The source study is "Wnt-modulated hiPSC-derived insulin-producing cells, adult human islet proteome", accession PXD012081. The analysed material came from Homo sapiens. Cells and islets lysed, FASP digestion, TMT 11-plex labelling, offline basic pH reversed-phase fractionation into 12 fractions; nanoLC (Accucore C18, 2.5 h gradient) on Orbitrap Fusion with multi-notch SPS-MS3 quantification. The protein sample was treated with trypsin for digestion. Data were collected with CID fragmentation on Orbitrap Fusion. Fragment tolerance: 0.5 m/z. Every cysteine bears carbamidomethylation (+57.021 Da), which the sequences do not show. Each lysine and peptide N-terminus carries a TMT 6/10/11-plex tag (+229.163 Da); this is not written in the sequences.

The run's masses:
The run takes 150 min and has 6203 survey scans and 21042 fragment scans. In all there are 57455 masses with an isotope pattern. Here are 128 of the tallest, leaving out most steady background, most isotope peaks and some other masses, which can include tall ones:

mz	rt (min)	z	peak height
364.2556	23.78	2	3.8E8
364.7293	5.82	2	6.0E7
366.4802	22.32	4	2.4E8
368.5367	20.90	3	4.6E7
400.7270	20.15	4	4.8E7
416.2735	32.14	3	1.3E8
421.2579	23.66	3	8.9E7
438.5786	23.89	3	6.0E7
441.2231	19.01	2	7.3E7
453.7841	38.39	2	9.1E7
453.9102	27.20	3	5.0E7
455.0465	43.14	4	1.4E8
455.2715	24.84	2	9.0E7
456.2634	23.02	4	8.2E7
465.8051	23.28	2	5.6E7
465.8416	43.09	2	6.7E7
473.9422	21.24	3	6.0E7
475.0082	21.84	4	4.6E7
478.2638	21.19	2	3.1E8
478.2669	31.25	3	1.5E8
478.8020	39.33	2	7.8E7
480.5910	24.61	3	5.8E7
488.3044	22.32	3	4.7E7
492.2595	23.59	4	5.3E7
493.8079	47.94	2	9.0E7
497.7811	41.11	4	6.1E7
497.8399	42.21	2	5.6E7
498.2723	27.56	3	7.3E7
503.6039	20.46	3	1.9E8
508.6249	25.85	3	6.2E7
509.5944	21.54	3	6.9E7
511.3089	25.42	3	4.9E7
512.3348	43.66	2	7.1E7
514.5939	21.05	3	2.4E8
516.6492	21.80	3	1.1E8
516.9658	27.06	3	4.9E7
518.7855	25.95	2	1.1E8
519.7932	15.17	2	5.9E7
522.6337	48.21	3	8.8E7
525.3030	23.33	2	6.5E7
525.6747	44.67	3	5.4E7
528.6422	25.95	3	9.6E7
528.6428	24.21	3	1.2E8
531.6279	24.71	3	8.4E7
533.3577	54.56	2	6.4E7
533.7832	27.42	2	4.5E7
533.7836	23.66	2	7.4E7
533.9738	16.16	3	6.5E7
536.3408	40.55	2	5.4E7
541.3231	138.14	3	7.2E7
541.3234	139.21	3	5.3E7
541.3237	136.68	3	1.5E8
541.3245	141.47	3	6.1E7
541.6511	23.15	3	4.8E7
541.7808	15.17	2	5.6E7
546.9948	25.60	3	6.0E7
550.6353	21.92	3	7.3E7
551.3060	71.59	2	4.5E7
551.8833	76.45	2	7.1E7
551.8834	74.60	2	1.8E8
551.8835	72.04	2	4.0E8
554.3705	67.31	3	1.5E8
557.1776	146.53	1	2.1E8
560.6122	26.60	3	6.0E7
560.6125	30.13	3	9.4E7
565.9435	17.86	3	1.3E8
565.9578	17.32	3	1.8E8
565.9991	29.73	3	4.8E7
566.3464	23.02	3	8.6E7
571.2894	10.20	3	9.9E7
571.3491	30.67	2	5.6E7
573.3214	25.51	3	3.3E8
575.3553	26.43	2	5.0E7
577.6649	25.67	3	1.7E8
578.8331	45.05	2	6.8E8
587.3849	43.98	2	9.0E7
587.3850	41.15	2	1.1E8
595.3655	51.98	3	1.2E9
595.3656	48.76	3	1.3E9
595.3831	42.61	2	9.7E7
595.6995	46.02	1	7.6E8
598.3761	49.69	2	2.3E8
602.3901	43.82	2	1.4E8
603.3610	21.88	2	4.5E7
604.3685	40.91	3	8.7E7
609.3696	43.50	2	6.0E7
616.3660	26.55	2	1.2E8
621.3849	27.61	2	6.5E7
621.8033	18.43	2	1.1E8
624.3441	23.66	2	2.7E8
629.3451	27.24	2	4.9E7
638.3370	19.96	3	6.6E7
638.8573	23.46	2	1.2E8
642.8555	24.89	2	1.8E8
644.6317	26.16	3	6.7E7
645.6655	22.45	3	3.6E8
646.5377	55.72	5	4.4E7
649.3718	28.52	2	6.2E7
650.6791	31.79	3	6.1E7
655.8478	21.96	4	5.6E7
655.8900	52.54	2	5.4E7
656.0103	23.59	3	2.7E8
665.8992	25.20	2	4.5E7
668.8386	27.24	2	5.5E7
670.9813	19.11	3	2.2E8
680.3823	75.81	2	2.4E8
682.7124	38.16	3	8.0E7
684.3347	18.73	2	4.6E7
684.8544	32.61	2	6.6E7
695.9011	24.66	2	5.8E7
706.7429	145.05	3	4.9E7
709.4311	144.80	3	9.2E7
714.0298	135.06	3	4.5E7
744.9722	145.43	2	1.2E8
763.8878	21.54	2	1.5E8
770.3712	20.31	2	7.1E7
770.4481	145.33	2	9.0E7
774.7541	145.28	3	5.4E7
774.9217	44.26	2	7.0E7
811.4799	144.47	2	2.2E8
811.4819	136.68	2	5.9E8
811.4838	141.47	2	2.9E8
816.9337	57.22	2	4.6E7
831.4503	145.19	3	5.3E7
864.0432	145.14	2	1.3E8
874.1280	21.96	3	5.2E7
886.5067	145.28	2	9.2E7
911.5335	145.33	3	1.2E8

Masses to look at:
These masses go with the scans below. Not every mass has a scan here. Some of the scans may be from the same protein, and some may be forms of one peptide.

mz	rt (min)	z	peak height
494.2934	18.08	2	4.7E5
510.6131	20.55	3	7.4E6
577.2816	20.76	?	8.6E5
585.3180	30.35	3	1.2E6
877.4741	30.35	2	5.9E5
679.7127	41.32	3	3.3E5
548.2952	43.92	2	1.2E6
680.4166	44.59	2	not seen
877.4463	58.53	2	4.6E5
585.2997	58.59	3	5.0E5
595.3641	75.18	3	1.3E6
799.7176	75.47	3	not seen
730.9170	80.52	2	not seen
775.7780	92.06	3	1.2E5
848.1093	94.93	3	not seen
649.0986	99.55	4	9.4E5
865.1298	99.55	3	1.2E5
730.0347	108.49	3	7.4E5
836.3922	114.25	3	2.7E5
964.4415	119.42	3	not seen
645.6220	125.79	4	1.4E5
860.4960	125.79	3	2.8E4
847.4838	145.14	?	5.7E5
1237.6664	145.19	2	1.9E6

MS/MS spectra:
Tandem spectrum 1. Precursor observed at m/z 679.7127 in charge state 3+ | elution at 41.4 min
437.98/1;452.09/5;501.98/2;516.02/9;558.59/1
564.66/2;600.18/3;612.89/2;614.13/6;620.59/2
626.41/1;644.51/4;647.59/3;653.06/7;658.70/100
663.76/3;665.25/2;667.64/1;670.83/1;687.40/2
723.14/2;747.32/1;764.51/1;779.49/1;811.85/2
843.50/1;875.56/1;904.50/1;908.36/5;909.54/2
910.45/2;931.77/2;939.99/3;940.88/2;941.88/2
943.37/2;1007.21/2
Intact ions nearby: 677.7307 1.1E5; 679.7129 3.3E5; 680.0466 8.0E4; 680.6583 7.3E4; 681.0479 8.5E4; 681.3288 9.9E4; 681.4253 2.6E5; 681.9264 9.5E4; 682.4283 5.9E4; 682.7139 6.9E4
Peak assignments: 516.02 -> b5^2+ | 614.13 -> b7^2+ | 723.14 -> b9^2+
Best match: GEKEQPVFAM(+15.99)TGLR (strong)
Source protein: Acylglycerol kinase, mitochondrial (AGK, Q53H12)

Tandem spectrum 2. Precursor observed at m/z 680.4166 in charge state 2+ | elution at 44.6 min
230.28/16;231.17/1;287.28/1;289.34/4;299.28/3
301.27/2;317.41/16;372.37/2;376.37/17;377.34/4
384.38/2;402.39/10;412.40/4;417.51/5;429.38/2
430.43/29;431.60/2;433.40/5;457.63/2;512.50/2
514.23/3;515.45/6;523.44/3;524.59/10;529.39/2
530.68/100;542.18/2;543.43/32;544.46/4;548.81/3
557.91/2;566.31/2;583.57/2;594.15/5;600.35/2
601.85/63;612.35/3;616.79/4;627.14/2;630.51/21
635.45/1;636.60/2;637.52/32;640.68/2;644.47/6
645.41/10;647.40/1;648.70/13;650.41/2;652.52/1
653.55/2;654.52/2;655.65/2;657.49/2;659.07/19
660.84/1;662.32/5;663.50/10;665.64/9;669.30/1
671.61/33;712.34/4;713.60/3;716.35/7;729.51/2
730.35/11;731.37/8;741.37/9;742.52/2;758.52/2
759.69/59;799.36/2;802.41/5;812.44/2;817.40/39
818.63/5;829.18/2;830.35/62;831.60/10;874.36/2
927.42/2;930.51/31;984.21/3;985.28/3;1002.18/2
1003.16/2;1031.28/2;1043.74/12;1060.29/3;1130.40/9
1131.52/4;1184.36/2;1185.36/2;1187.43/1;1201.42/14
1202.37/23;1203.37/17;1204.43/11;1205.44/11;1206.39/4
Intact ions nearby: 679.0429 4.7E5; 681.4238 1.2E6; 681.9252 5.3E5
Peak assignments: 376.37 -> y1 | 433.40 -> y2 | 530.68 -> y3 | 601.85 -> y4 | 730.35 -> y5 | 817.40 -> y6 | 930.51 -> y7 | 1043.74 -> y8 | 317.41 -> b1 | 430.43 -> b2 | 543.43 -> b3 | 630.51 -> b4 | 759.69 -> b5 | 830.35 -> b6 | 512.50 -> y3-H2O | 713.60 -> y5-NH3 | 412.40 -> b2-H2O | 612.35 -> b4-H2O | 741.37 -> b5-H2O | 812.44 -> b6-H2O | 289.34 -> a1 | 402.39 -> a2 | 515.45 -> a3 | 671.61 -> precursor-H2O^2+ | 377.34 -> y1 isotope | 431.60 -> b2 isotope | 544.46 -> b3 isotope | 742.52 -> b5-H2O isotope
Best match: SILSEAPGK (very strong)
Source protein: Mitochondrial ubiquitin ligase activator of NFKB 1 (MUL1, Q969V5)

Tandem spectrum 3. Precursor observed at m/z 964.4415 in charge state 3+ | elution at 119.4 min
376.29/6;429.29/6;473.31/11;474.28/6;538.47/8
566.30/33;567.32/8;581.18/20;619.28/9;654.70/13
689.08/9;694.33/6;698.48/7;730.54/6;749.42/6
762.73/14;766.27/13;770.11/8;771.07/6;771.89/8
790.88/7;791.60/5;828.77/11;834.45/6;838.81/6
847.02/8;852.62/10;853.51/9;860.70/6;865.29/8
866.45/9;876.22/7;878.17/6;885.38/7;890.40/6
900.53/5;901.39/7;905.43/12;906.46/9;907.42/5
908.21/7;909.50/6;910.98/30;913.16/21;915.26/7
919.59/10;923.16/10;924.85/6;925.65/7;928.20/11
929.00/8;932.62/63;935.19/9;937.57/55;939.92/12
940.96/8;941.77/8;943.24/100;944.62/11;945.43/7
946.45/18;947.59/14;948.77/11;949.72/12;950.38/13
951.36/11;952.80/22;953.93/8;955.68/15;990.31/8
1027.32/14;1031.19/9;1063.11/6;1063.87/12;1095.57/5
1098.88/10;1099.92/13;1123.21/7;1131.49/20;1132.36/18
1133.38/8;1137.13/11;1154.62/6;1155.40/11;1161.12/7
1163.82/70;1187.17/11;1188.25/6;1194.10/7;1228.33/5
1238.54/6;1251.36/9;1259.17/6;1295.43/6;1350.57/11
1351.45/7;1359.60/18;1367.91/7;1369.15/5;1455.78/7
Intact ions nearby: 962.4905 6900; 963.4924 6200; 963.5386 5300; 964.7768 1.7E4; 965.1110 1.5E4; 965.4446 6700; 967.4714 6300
Peak assignments: 619.28 -> y5 | 766.27 -> y6 | 913.16 -> y7 | 1027.32 -> y8 | 1187.17 -> y9 | 1350.57 -> y10 | 866.45 -> y13^2+ | 1163.82 -> y19^2+ | 429.29 -> b2 | 566.30 -> b3 | 932.62 -> b14^2+ | 1063.87 -> b16^2+ | 1137.13 -> b17^2+ | 1194.10 -> b18^2+ | 1251.36 -> b19^2+ | 1359.60 -> b21^2+ | 901.39 -> b7-NH3 | 567.32 -> b3 isotope | 1188.25 -> y9 isotope | 1351.45 -> y10 isotope
Best match: QAHPPTGLEFSM(+15.99)YCNFFNNSER (very strong)
Source protein: Cleavage and polyadenylation specificity factor subunit 1 (CPSF1, Q10570)

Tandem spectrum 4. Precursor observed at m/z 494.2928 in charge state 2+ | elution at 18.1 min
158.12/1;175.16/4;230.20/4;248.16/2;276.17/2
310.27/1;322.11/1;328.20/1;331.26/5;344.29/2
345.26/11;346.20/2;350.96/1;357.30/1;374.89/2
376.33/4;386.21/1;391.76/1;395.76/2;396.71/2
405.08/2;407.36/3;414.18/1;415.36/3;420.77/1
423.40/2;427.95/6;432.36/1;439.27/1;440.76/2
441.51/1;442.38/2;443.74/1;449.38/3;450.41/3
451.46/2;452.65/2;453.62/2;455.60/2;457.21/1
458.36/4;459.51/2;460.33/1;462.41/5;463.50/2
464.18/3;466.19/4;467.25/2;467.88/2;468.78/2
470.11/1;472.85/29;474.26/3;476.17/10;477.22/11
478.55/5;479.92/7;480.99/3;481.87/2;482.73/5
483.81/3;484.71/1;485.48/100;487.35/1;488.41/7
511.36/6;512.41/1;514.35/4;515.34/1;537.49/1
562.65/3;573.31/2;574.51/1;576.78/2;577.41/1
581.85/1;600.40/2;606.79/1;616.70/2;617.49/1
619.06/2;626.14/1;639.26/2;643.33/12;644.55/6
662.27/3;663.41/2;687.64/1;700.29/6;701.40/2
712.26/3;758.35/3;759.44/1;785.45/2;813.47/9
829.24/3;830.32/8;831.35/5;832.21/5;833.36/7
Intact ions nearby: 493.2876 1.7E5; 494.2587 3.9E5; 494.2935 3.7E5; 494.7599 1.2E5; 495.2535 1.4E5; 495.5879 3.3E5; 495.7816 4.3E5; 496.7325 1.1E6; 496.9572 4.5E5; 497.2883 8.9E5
Peak assignments: 175.16 -> y1 | 345.26 -> y3 | 474.26 -> y4 | 344.29 -> b1 | 415.36 -> b2 | 514.35 -> b3 | 643.33 -> b4 | 813.47 -> b6 | 485.48 -> precursor-H2O^2+ | 515.34 -> b3 isotope
Best match: NAVEGLR (very strong)
Source protein: Phospholipid-transporting ATPase IH (ATP11A, P98196)

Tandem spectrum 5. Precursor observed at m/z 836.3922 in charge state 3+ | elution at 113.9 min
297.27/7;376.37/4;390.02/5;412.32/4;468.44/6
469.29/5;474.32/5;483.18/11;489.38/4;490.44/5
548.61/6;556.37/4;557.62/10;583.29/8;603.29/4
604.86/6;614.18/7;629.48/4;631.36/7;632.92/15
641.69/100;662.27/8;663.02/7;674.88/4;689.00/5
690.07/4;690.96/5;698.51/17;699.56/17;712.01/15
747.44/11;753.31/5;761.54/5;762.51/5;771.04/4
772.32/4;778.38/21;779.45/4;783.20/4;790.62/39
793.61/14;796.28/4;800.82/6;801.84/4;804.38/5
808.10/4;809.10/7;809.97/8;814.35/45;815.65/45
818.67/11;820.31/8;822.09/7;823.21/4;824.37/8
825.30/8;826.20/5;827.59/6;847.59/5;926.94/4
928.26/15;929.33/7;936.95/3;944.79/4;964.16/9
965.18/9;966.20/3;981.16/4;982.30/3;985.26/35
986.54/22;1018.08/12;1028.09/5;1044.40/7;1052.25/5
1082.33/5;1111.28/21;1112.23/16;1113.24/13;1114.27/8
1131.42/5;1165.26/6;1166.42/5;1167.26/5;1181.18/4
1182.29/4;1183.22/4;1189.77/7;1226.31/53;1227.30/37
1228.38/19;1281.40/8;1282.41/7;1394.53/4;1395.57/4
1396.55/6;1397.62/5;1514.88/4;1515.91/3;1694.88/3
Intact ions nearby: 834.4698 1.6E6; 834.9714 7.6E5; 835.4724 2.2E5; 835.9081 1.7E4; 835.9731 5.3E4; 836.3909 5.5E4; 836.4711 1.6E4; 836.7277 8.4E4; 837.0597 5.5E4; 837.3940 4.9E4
Peak assignments: 814.35 -> y7 | 928.26 -> y8 | 985.26 -> y9 | 557.62 -> y10^2+ | 1281.40 -> y12 | 641.69 -> y12^2+ | 1396.55 -> y13 | 698.51 -> y13^2+ | 772.32 -> y14^2+ | 390.02 -> b1 | 631.36 -> b3 | 778.38 -> b4 | 964.16 -> b5 | 1111.28 -> b6 | 1226.31 -> b7 | 662.27 -> b8^2+ | 1394.53 -> b9 | 790.62 -> b11^2+ | 1131.42 -> b17^2+ | 796.28 -> y7-H2O | 779.45 -> b4 isotope | 929.33 -> y8 isotope | 1112.23 -> b6 isotope | 1227.30 -> b7 isotope | 1282.41 -> y12 isotope | 1395.57 -> b9 isotope | 1397.62 -> y13 isotope
Best match: CIQM(+15.99)WFDPAQGNPNEEVAR (very strong)
Source protein: Folate receptor alpha (FOLR1, P15328)

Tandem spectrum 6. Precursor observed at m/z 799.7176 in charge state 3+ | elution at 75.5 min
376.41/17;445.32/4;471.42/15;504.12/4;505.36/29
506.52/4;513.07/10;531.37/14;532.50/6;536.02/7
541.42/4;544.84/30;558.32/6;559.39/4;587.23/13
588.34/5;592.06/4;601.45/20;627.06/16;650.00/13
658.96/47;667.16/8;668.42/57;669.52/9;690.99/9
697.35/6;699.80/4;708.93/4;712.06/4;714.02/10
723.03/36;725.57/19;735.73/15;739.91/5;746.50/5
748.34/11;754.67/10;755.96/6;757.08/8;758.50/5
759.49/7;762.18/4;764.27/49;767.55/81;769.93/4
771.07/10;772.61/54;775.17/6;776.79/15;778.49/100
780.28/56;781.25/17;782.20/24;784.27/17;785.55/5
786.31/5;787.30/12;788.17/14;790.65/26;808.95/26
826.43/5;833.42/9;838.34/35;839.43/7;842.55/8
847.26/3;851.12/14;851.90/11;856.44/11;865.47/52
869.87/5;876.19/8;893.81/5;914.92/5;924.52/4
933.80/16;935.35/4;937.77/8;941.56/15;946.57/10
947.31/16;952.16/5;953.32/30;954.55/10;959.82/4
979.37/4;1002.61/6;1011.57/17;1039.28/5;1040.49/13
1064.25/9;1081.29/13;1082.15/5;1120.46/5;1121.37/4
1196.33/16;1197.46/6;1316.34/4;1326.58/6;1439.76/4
Peak assignments: 376.41 -> y1 | 505.36 -> y2 | 668.42 -> y3 | 838.34 -> y5 | 953.32 -> y6 | 1081.29 -> y7 | 933.80 -> y14^2+ | 531.37 -> b2 | 826.43 -> b5 | 941.56 -> b6 | 471.42 -> b6^2+ | 544.84 -> b7^2+ | 601.45 -> b8^2+ | 658.96 -> b9^2+ | 723.03 -> b10^2+ | 780.28 -> b11^2+ | 808.95 -> b12^2+ | 865.47 -> b13^2+ | 947.31 -> b14^2+ | 1011.57 -> b15^2+ | 935.35 -> y6-H2O | 856.44 -> b13-H2O^2+ | 506.52 -> y2 isotope | 532.50 -> b2 isotope | 669.52 -> y3 isotope | 839.43 -> y5 isotope | 1082.15 -> y7 isotope
Best match: WN(+0.98)GHTDM(+15.99)IDQDGLYEK (strong)
Source protein: Prenylcysteine oxidase 1 (PCYOX1, Q9UHG3)

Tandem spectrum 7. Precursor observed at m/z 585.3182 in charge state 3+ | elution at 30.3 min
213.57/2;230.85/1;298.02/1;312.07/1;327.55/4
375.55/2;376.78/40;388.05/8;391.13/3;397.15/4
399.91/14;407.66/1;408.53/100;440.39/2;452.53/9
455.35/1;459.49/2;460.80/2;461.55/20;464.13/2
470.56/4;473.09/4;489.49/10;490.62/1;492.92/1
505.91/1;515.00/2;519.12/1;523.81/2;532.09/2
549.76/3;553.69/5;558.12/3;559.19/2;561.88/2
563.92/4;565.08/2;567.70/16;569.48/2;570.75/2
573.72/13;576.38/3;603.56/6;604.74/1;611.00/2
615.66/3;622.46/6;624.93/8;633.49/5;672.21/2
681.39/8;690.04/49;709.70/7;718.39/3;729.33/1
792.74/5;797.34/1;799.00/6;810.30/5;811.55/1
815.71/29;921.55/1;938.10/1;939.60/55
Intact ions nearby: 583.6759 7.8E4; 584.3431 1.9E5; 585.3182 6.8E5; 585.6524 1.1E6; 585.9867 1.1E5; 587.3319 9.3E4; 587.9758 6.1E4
Peak assignments: 489.49 -> y2 | 603.56 -> y3 | 815.71 -> y5 | 408.53 -> y5^2+ | 473.09 -> y6^2+ | 622.46 -> b3 | 939.60 -> b6 | 470.56 -> b6^2+ | 576.38 -> b8^2+ | 633.49 -> b9^2+ | 690.04 -> b10^2+ | 461.55 -> b6-H2O^2+ | 490.62 -> y2 isotope | 604.74 -> y3 isotope
Best match: QTYSTEPN(+0.98)NLK (strong) / QTYSTEPNN(+0.98)LK (very weak)
The site of the modification is ambiguous.
Source protein: Large ribosomal subunit protein eL28 (RPL28, P46779)

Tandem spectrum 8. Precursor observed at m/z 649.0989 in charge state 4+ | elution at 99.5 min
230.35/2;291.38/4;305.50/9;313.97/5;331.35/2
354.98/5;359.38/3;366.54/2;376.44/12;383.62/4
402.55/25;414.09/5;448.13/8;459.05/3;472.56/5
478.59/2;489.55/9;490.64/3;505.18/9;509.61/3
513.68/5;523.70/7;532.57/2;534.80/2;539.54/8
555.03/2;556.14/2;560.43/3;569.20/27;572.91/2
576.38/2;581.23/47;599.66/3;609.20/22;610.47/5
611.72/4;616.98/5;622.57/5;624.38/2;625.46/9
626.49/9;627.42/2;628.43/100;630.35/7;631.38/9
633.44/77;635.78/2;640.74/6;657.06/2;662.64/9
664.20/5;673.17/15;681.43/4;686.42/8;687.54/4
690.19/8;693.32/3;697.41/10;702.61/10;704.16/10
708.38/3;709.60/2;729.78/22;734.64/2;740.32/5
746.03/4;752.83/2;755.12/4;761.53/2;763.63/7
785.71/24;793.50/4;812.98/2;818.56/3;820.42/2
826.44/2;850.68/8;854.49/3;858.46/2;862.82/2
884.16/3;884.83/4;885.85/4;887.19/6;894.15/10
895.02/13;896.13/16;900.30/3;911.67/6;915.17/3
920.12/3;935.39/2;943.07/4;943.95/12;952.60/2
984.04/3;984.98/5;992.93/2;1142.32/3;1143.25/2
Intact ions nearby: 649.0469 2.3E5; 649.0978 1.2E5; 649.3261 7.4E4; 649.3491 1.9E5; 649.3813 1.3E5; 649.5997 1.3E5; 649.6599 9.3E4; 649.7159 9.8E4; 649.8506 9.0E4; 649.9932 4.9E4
Peak assignments: 376.44 -> y1 | 489.55 -> y2 | 626.49 -> y3 | 673.17 -> y9^2+ | 729.78 -> y10^2+ | 793.50 -> y11^2+ | 850.68 -> y12^2+ | 915.17 -> y13^2+ | 943.95 -> y14^2+ | 662.64 -> y15^3+ | 305.50 -> b3^2+ | 505.18 -> b7^2+ | 569.20 -> b8^2+ | 625.46 -> b9^2+ | 920.12 -> b14^2+ | 581.23 -> a3 | 490.64 -> y2 isotope | 627.42 -> y3 isotope
Best match: ELHVGENQIEM(+15.99)LEAEHLK (very strong)
Source protein: Leucine-rich repeat-containing protein 40 (LRRC40, Q9H9A6)

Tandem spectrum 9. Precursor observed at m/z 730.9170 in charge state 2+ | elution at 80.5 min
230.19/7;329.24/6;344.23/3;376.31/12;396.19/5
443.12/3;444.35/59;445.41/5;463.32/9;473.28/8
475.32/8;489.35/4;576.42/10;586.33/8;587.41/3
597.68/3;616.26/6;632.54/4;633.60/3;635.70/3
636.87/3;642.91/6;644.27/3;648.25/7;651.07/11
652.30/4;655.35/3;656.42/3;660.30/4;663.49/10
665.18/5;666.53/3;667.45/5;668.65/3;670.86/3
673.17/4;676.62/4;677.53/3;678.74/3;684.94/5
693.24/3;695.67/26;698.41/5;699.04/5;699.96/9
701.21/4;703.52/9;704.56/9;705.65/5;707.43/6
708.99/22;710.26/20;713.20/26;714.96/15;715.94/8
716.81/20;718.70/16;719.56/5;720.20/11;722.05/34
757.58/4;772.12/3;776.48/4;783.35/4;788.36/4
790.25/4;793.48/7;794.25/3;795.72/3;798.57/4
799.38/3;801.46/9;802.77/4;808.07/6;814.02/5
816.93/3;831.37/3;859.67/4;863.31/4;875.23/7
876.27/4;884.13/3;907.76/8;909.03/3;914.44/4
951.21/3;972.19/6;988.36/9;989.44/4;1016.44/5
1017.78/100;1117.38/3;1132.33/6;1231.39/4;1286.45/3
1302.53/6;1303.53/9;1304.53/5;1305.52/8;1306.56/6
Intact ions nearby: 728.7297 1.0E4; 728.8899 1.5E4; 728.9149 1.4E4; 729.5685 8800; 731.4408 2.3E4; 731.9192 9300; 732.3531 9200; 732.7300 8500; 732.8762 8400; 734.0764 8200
Peak assignments: 988.36 -> y10 | 344.23 -> b1 | 473.28 -> b2 | 586.33 -> b3 | 801.46 -> b6 | 914.44 -> b7 | 655.35 -> b4-H2O | 713.20 -> b5-NH3 | 783.35 -> b6-H2O | 722.05 -> precursor-H2O^2+ | 587.41 -> b3 isotope | 989.44 -> y10 isotope
Best match: NELSGALTGLTR (very weak) / NQLCEIPK picked at isotope +1 (very weak)
Source protein: Threonine--tRNA ligase 1, cytoplasmic (TARS1, P26639), if the peptide is right

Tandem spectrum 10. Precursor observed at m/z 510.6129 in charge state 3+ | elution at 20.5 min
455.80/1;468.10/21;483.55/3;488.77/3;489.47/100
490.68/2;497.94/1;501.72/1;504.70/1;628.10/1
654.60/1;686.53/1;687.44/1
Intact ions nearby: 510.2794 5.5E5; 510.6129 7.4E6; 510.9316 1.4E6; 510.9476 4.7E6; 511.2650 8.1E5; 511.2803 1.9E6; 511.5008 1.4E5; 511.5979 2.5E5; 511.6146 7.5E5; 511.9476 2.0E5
Peak assignments: 488.77 -> b4-H2O^2+
Best match: KMM(+15.99)EIM(+15.99)TR (weak) / KM(+15.99)MEIM(+15.99)TR (weak) / KM(+15.99)M(+15.99)EIMTR (very weak)
The site of the modification is ambiguous.
Source protein: Small ribosomal subunit protein eS1 (RPS3A, P61247)

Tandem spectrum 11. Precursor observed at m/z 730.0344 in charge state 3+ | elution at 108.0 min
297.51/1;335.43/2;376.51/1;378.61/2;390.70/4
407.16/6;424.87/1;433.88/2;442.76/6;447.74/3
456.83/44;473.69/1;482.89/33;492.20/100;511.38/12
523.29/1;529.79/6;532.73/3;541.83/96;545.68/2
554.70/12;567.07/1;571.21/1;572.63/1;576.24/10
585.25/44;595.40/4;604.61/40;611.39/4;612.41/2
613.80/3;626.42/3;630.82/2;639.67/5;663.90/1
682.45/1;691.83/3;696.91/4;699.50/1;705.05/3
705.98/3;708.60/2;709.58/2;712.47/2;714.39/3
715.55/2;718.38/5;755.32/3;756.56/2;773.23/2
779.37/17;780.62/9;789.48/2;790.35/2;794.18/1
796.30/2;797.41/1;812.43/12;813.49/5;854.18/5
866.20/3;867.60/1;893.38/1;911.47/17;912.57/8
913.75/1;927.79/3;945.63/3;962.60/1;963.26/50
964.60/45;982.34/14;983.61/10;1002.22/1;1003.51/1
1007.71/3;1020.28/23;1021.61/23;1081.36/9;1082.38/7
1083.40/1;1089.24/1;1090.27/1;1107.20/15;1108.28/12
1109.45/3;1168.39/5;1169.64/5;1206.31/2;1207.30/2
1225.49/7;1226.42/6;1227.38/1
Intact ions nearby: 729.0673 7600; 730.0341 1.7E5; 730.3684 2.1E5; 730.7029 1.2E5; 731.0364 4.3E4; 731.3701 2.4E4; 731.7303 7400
Peak assignments: 779.37 -> y6 | 866.20 -> y7 | 963.26 -> y8 | 1020.28 -> y9 | 1107.20 -> y10 | 554.70 -> y10^2+ | 755.32 -> b5 | 812.43 -> b6 | 911.47 -> b7 | 982.34 -> b8 | 1081.36 -> b9 | 1168.39 -> b10 | 585.25 -> b10^2+ | 1225.49 -> b11 | 789.48 -> b15^2+ | 576.24 -> b10-H2O^2+ or b10-NH3^2+ | 813.49 -> b6 isotope | 912.57 -> b7 isotope | 1082.38 -> b9 isotope | 1108.28 -> y10 isotope | 1226.42 -> b11 isotope
Best match: ADLPEGVAVSGPSPAEFCR (very strong)
Source protein: Mitochondrial Rho GTPase 2 (RHOT2, Q8IXI1)

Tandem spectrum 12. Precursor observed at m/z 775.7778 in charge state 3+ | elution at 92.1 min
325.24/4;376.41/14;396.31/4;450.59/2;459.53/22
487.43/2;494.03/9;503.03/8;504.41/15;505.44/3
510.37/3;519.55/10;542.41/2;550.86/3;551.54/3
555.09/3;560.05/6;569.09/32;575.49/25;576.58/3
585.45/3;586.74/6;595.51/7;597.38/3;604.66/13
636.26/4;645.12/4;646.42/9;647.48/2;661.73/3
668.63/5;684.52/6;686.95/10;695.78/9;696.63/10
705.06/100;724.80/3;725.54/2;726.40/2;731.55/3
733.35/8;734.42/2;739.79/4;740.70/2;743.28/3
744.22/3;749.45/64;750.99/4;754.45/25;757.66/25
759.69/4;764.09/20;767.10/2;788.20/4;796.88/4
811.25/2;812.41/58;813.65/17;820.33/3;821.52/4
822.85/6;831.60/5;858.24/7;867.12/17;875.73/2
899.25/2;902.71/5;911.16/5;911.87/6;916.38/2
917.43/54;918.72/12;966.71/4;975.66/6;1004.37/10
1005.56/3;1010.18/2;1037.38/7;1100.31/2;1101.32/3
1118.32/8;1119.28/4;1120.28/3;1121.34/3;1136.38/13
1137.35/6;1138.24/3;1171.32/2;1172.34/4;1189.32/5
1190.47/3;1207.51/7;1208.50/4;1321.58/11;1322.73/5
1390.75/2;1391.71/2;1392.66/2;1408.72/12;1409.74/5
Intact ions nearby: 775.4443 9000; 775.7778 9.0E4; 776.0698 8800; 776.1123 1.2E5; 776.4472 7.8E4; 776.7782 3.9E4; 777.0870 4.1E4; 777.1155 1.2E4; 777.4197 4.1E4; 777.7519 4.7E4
Peak assignments: 376.41 -> y1 | 504.41 -> y2 | 575.49 -> y3 | 646.42 -> y4 | 733.35 -> y5 | 820.33 -> y6 | 917.43 -> y7 | 459.53 -> y7^2+ | 1004.37 -> y8 | 503.03 -> y8^2+ | 757.66 -> y13^2+ | 821.52 -> y14^2+ | 585.45 -> b3 | 684.52 -> b4 | 812.41 -> b5 | 1136.38 -> b8 | 569.09 -> b8^2+ | 1207.51 -> b9 | 604.66 -> b9^2+ | 1321.58 -> b10 | 1408.72 -> b11 | 705.06 -> b11^2+ | 695.78 -> b11-H2O^2+ | 867.12 -> b15-H2O^2+ | 505.44 -> y2 isotope | 576.58 -> y3 isotope | 647.48 -> y4 isotope | 734.42 -> y5 isotope | 1005.56 -> y8 isotope | 1137.35 -> b8 isotope | 1208.50 -> b9 isotope | 1322.73 -> b10 isotope | 1409.74 -> b11 isotope
Best match: LLEVQPQVANSPSSAAQK (very strong)
Source protein: EH domain-binding protein 1 (EHBP1, Q8NDI1)

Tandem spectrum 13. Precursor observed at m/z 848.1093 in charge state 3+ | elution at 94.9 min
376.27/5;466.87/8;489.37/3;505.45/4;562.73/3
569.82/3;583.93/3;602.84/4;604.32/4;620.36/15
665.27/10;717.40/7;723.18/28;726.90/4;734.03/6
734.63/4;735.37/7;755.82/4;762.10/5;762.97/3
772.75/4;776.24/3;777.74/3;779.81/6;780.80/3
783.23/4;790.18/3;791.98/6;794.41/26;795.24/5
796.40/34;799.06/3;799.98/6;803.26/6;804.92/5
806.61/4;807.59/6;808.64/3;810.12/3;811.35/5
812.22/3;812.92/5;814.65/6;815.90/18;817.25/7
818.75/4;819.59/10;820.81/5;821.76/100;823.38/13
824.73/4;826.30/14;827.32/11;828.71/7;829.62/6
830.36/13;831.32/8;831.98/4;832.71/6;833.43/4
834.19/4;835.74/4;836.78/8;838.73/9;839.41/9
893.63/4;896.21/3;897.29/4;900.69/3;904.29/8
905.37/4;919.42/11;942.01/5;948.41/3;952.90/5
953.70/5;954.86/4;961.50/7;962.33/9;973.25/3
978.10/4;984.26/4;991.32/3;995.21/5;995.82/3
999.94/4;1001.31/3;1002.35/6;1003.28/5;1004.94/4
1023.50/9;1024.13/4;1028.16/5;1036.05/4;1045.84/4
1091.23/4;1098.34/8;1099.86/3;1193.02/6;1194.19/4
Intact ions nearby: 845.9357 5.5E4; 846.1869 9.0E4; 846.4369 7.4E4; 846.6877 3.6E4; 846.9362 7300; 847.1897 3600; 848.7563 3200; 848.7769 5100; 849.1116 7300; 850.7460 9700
Peak assignments: 620.36 -> y3 | 897.29 -> y5 | 1098.34 -> y7 | 817.25 -> b3 | 665.27 -> b7^2+ | 723.18 -> b8^2+ | 823.38 -> b10^2+ | 962.33 -> b12^2+
Best match: KTEDSFYN(+0.98)NSYNPFK (moderate) / KTEDSFYNN(+0.98)SYNPFK (very weak)
The site of the modification is ambiguous.
Source protein: EH domain-binding protein 1 (EHBP1, Q8NDI1)

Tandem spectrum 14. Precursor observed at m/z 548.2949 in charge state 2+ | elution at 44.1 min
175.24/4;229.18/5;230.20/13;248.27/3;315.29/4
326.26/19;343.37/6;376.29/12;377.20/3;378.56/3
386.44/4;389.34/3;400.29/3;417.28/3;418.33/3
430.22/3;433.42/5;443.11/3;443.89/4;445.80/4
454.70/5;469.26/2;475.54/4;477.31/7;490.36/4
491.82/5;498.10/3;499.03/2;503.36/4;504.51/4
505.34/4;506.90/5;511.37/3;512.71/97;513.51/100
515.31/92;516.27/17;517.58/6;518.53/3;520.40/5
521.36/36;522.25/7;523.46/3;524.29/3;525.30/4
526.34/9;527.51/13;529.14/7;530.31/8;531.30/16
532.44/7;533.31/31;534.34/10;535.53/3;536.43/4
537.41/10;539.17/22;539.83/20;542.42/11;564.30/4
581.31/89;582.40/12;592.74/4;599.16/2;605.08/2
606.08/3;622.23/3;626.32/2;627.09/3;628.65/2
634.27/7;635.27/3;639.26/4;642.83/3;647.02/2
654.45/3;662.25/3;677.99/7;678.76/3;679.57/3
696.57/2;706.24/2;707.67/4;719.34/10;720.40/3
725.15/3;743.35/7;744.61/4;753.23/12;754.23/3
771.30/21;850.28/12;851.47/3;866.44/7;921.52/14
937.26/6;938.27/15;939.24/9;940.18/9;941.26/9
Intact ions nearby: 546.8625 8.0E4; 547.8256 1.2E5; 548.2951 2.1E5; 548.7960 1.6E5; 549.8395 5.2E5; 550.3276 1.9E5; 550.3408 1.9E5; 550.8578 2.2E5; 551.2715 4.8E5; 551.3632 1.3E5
Peak assignments: 175.24 -> y1 | 581.31 -> y5 | 753.23 -> y7 | 343.37 -> b1 | 400.29 -> b2 | 515.31 -> b3 | 719.34 -> b5 | 850.28 -> b6 | 921.52 -> b7 | 315.29 -> a1 | 539.17 -> precursor-H2O^2+ | 516.27 -> b3 isotope | 582.40 -> y5 isotope | 720.40 -> b5 isotope | 754.23 -> y7 isotope | 851.47 -> b6 isotope
Best match: IGDFGMAR (very strong)
Source protein: ALK tyrosine kinase receptor (ALK, Q9UM73) (or a close relative)

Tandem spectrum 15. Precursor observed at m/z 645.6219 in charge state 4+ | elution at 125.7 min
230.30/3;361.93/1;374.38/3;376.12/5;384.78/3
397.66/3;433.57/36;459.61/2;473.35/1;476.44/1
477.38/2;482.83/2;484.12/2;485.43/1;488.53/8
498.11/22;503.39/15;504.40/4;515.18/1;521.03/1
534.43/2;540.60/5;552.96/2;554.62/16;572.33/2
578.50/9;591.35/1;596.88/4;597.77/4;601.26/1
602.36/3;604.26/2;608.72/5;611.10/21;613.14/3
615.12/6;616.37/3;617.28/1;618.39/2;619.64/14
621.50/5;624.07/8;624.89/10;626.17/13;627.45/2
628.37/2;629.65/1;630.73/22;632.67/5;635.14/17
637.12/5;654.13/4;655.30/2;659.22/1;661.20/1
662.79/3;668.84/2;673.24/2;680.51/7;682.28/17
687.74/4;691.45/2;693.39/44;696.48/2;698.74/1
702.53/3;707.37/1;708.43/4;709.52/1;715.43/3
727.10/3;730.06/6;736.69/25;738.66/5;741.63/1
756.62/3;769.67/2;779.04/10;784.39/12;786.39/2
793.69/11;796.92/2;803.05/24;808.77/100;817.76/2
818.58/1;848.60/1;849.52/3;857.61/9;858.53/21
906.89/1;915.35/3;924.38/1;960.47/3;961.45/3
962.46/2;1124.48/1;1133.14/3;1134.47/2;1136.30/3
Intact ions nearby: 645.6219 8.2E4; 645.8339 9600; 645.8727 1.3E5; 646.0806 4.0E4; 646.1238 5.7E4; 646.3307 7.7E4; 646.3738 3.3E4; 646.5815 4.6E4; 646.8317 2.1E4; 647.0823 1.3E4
Peak assignments: 374.38 -> y3 | 503.39 -> y4 | 618.39 -> y5 | 488.53 -> y6^2+ | 680.51 -> y10^2+ | 793.69 -> y12^2+ | 433.57 -> b3^2+ | 498.11 -> b4^2+ | 554.62 -> b5^2+ | 682.28 -> b8^2+ | 738.66 -> b9^2+ | 803.05 -> b10^2+ | 693.39 -> b12^3+ | 779.04 -> b14^3+ | 784.39 -> y12-H2O^2+ | 611.10 -> b6^2+ or y14^3+ | 504.40 -> y4 isotope
Best match: YKDEILAALEKDEQAR (very strong)
Source protein: Plexin-A1 (PLXNA1, Q9UIW2)

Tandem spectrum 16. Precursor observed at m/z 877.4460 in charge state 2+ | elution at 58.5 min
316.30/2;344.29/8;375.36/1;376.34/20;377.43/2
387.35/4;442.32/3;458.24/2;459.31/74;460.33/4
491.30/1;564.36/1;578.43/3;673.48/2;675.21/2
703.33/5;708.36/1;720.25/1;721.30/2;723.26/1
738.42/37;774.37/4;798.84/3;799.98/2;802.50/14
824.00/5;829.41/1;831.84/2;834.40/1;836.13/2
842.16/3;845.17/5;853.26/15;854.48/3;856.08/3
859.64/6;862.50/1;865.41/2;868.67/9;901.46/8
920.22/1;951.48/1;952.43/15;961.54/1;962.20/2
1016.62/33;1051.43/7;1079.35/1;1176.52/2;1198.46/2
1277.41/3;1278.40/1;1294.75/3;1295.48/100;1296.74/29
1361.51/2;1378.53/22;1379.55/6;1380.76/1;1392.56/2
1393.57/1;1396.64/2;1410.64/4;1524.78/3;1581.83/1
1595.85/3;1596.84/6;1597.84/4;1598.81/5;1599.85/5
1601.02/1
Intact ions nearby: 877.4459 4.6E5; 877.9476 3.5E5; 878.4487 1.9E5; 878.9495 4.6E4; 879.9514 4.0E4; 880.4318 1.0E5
Peak assignments: 376.34 -> y1 | 491.30 -> y2 | 578.43 -> y3 | 738.42 -> y4 | 853.26 -> y5 | 952.43 -> y6 | 1051.43 -> y7 | 1295.48 -> y9 | 1410.64 -> y10 | 344.29 -> b1 | 459.31 -> b2 | 703.33 -> b4 | 802.50 -> b5 | 901.46 -> b6 | 1016.62 -> b7 | 1378.53 -> b10 | 721.30 -> y4-NH3 | 442.32 -> b2-NH3 | 316.30 -> a1 | 675.21 -> a4 | 774.37 -> a5 | 868.67 -> precursor-H2O^2+ | 377.43 -> y1 isotope | 460.33 -> b2 isotope | 1379.55 -> b10 isotope
Best match: NDPFVVDCSDK (very strong)
Source protein: AT-rich interactive domain-containing protein 1A (ARID1A, O14497)

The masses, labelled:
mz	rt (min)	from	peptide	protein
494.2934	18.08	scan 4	NAVEGLR	ATP11A
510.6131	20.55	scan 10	KMM(+15.99)EIM(+15.99)TR (site uncertain)	RPS3A
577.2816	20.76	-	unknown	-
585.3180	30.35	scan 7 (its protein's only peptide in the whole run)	QTYSTEPN(+0.98)NLK (site uncertain)	RPL28 (rests on one peptide)
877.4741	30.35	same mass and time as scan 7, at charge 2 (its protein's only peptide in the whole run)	QTYSTEPN(+0.98)NLK (site uncertain)	RPL28 (rests on one peptide)
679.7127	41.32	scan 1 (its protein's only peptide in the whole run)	GEKEQPVFAM(+15.99)TGLR	AGK (rests on one peptide)
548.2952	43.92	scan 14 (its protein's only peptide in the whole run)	IGDFGMAR	ALK (or a close relative) (rests on one peptide)
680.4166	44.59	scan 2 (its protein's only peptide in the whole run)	SILSEAPGK	MUL1 (rests on one peptide)
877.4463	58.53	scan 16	NDPFVVDCSDK	ARID1A
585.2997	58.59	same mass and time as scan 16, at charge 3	NDPFVVDCSDK	ARID1A
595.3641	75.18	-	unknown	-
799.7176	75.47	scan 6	WN(+0.98)GHTDM(+15.99)IDQDGLYEK	PCYOX1
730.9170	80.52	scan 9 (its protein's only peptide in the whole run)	NELSGALTGLTR (only a guess)	TARS1, if the peptide is right (rests on one peptide)
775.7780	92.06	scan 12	LLEVQPQVANSPSSAAQK	EHBP1
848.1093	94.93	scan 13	KTEDSFYN(+0.98)NSYNPFK (site uncertain)	EHBP1
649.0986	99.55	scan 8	ELHVGENQIEM(+15.99)LEAEHLK	LRRC40
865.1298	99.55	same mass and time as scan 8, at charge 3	ELHVGENQIEM(+15.99)LEAEHLK	LRRC40
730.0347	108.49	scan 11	ADLPEGVAVSGPSPAEFCR	RHOT2
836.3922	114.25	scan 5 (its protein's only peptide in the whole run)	CIQM(+15.99)WFDPAQGNPNEEVAR	FOLR1 (rests on one peptide)
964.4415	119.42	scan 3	QAHPPTGLEFSM(+15.99)YCNFFNNSER	CPSF1
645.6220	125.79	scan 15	YKDEILAALEKDEQAR	PLXNA1
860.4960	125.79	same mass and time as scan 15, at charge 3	YKDEILAALEKDEQAR	PLXNA1
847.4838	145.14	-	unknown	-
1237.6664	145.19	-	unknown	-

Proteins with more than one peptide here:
- Scans 12 and 13: 2 peptides of EH domain-binding protein 1 (EHBP1, Q8NDI1). These scans cover residues 298-312 and 954-971 of its 1231 residues.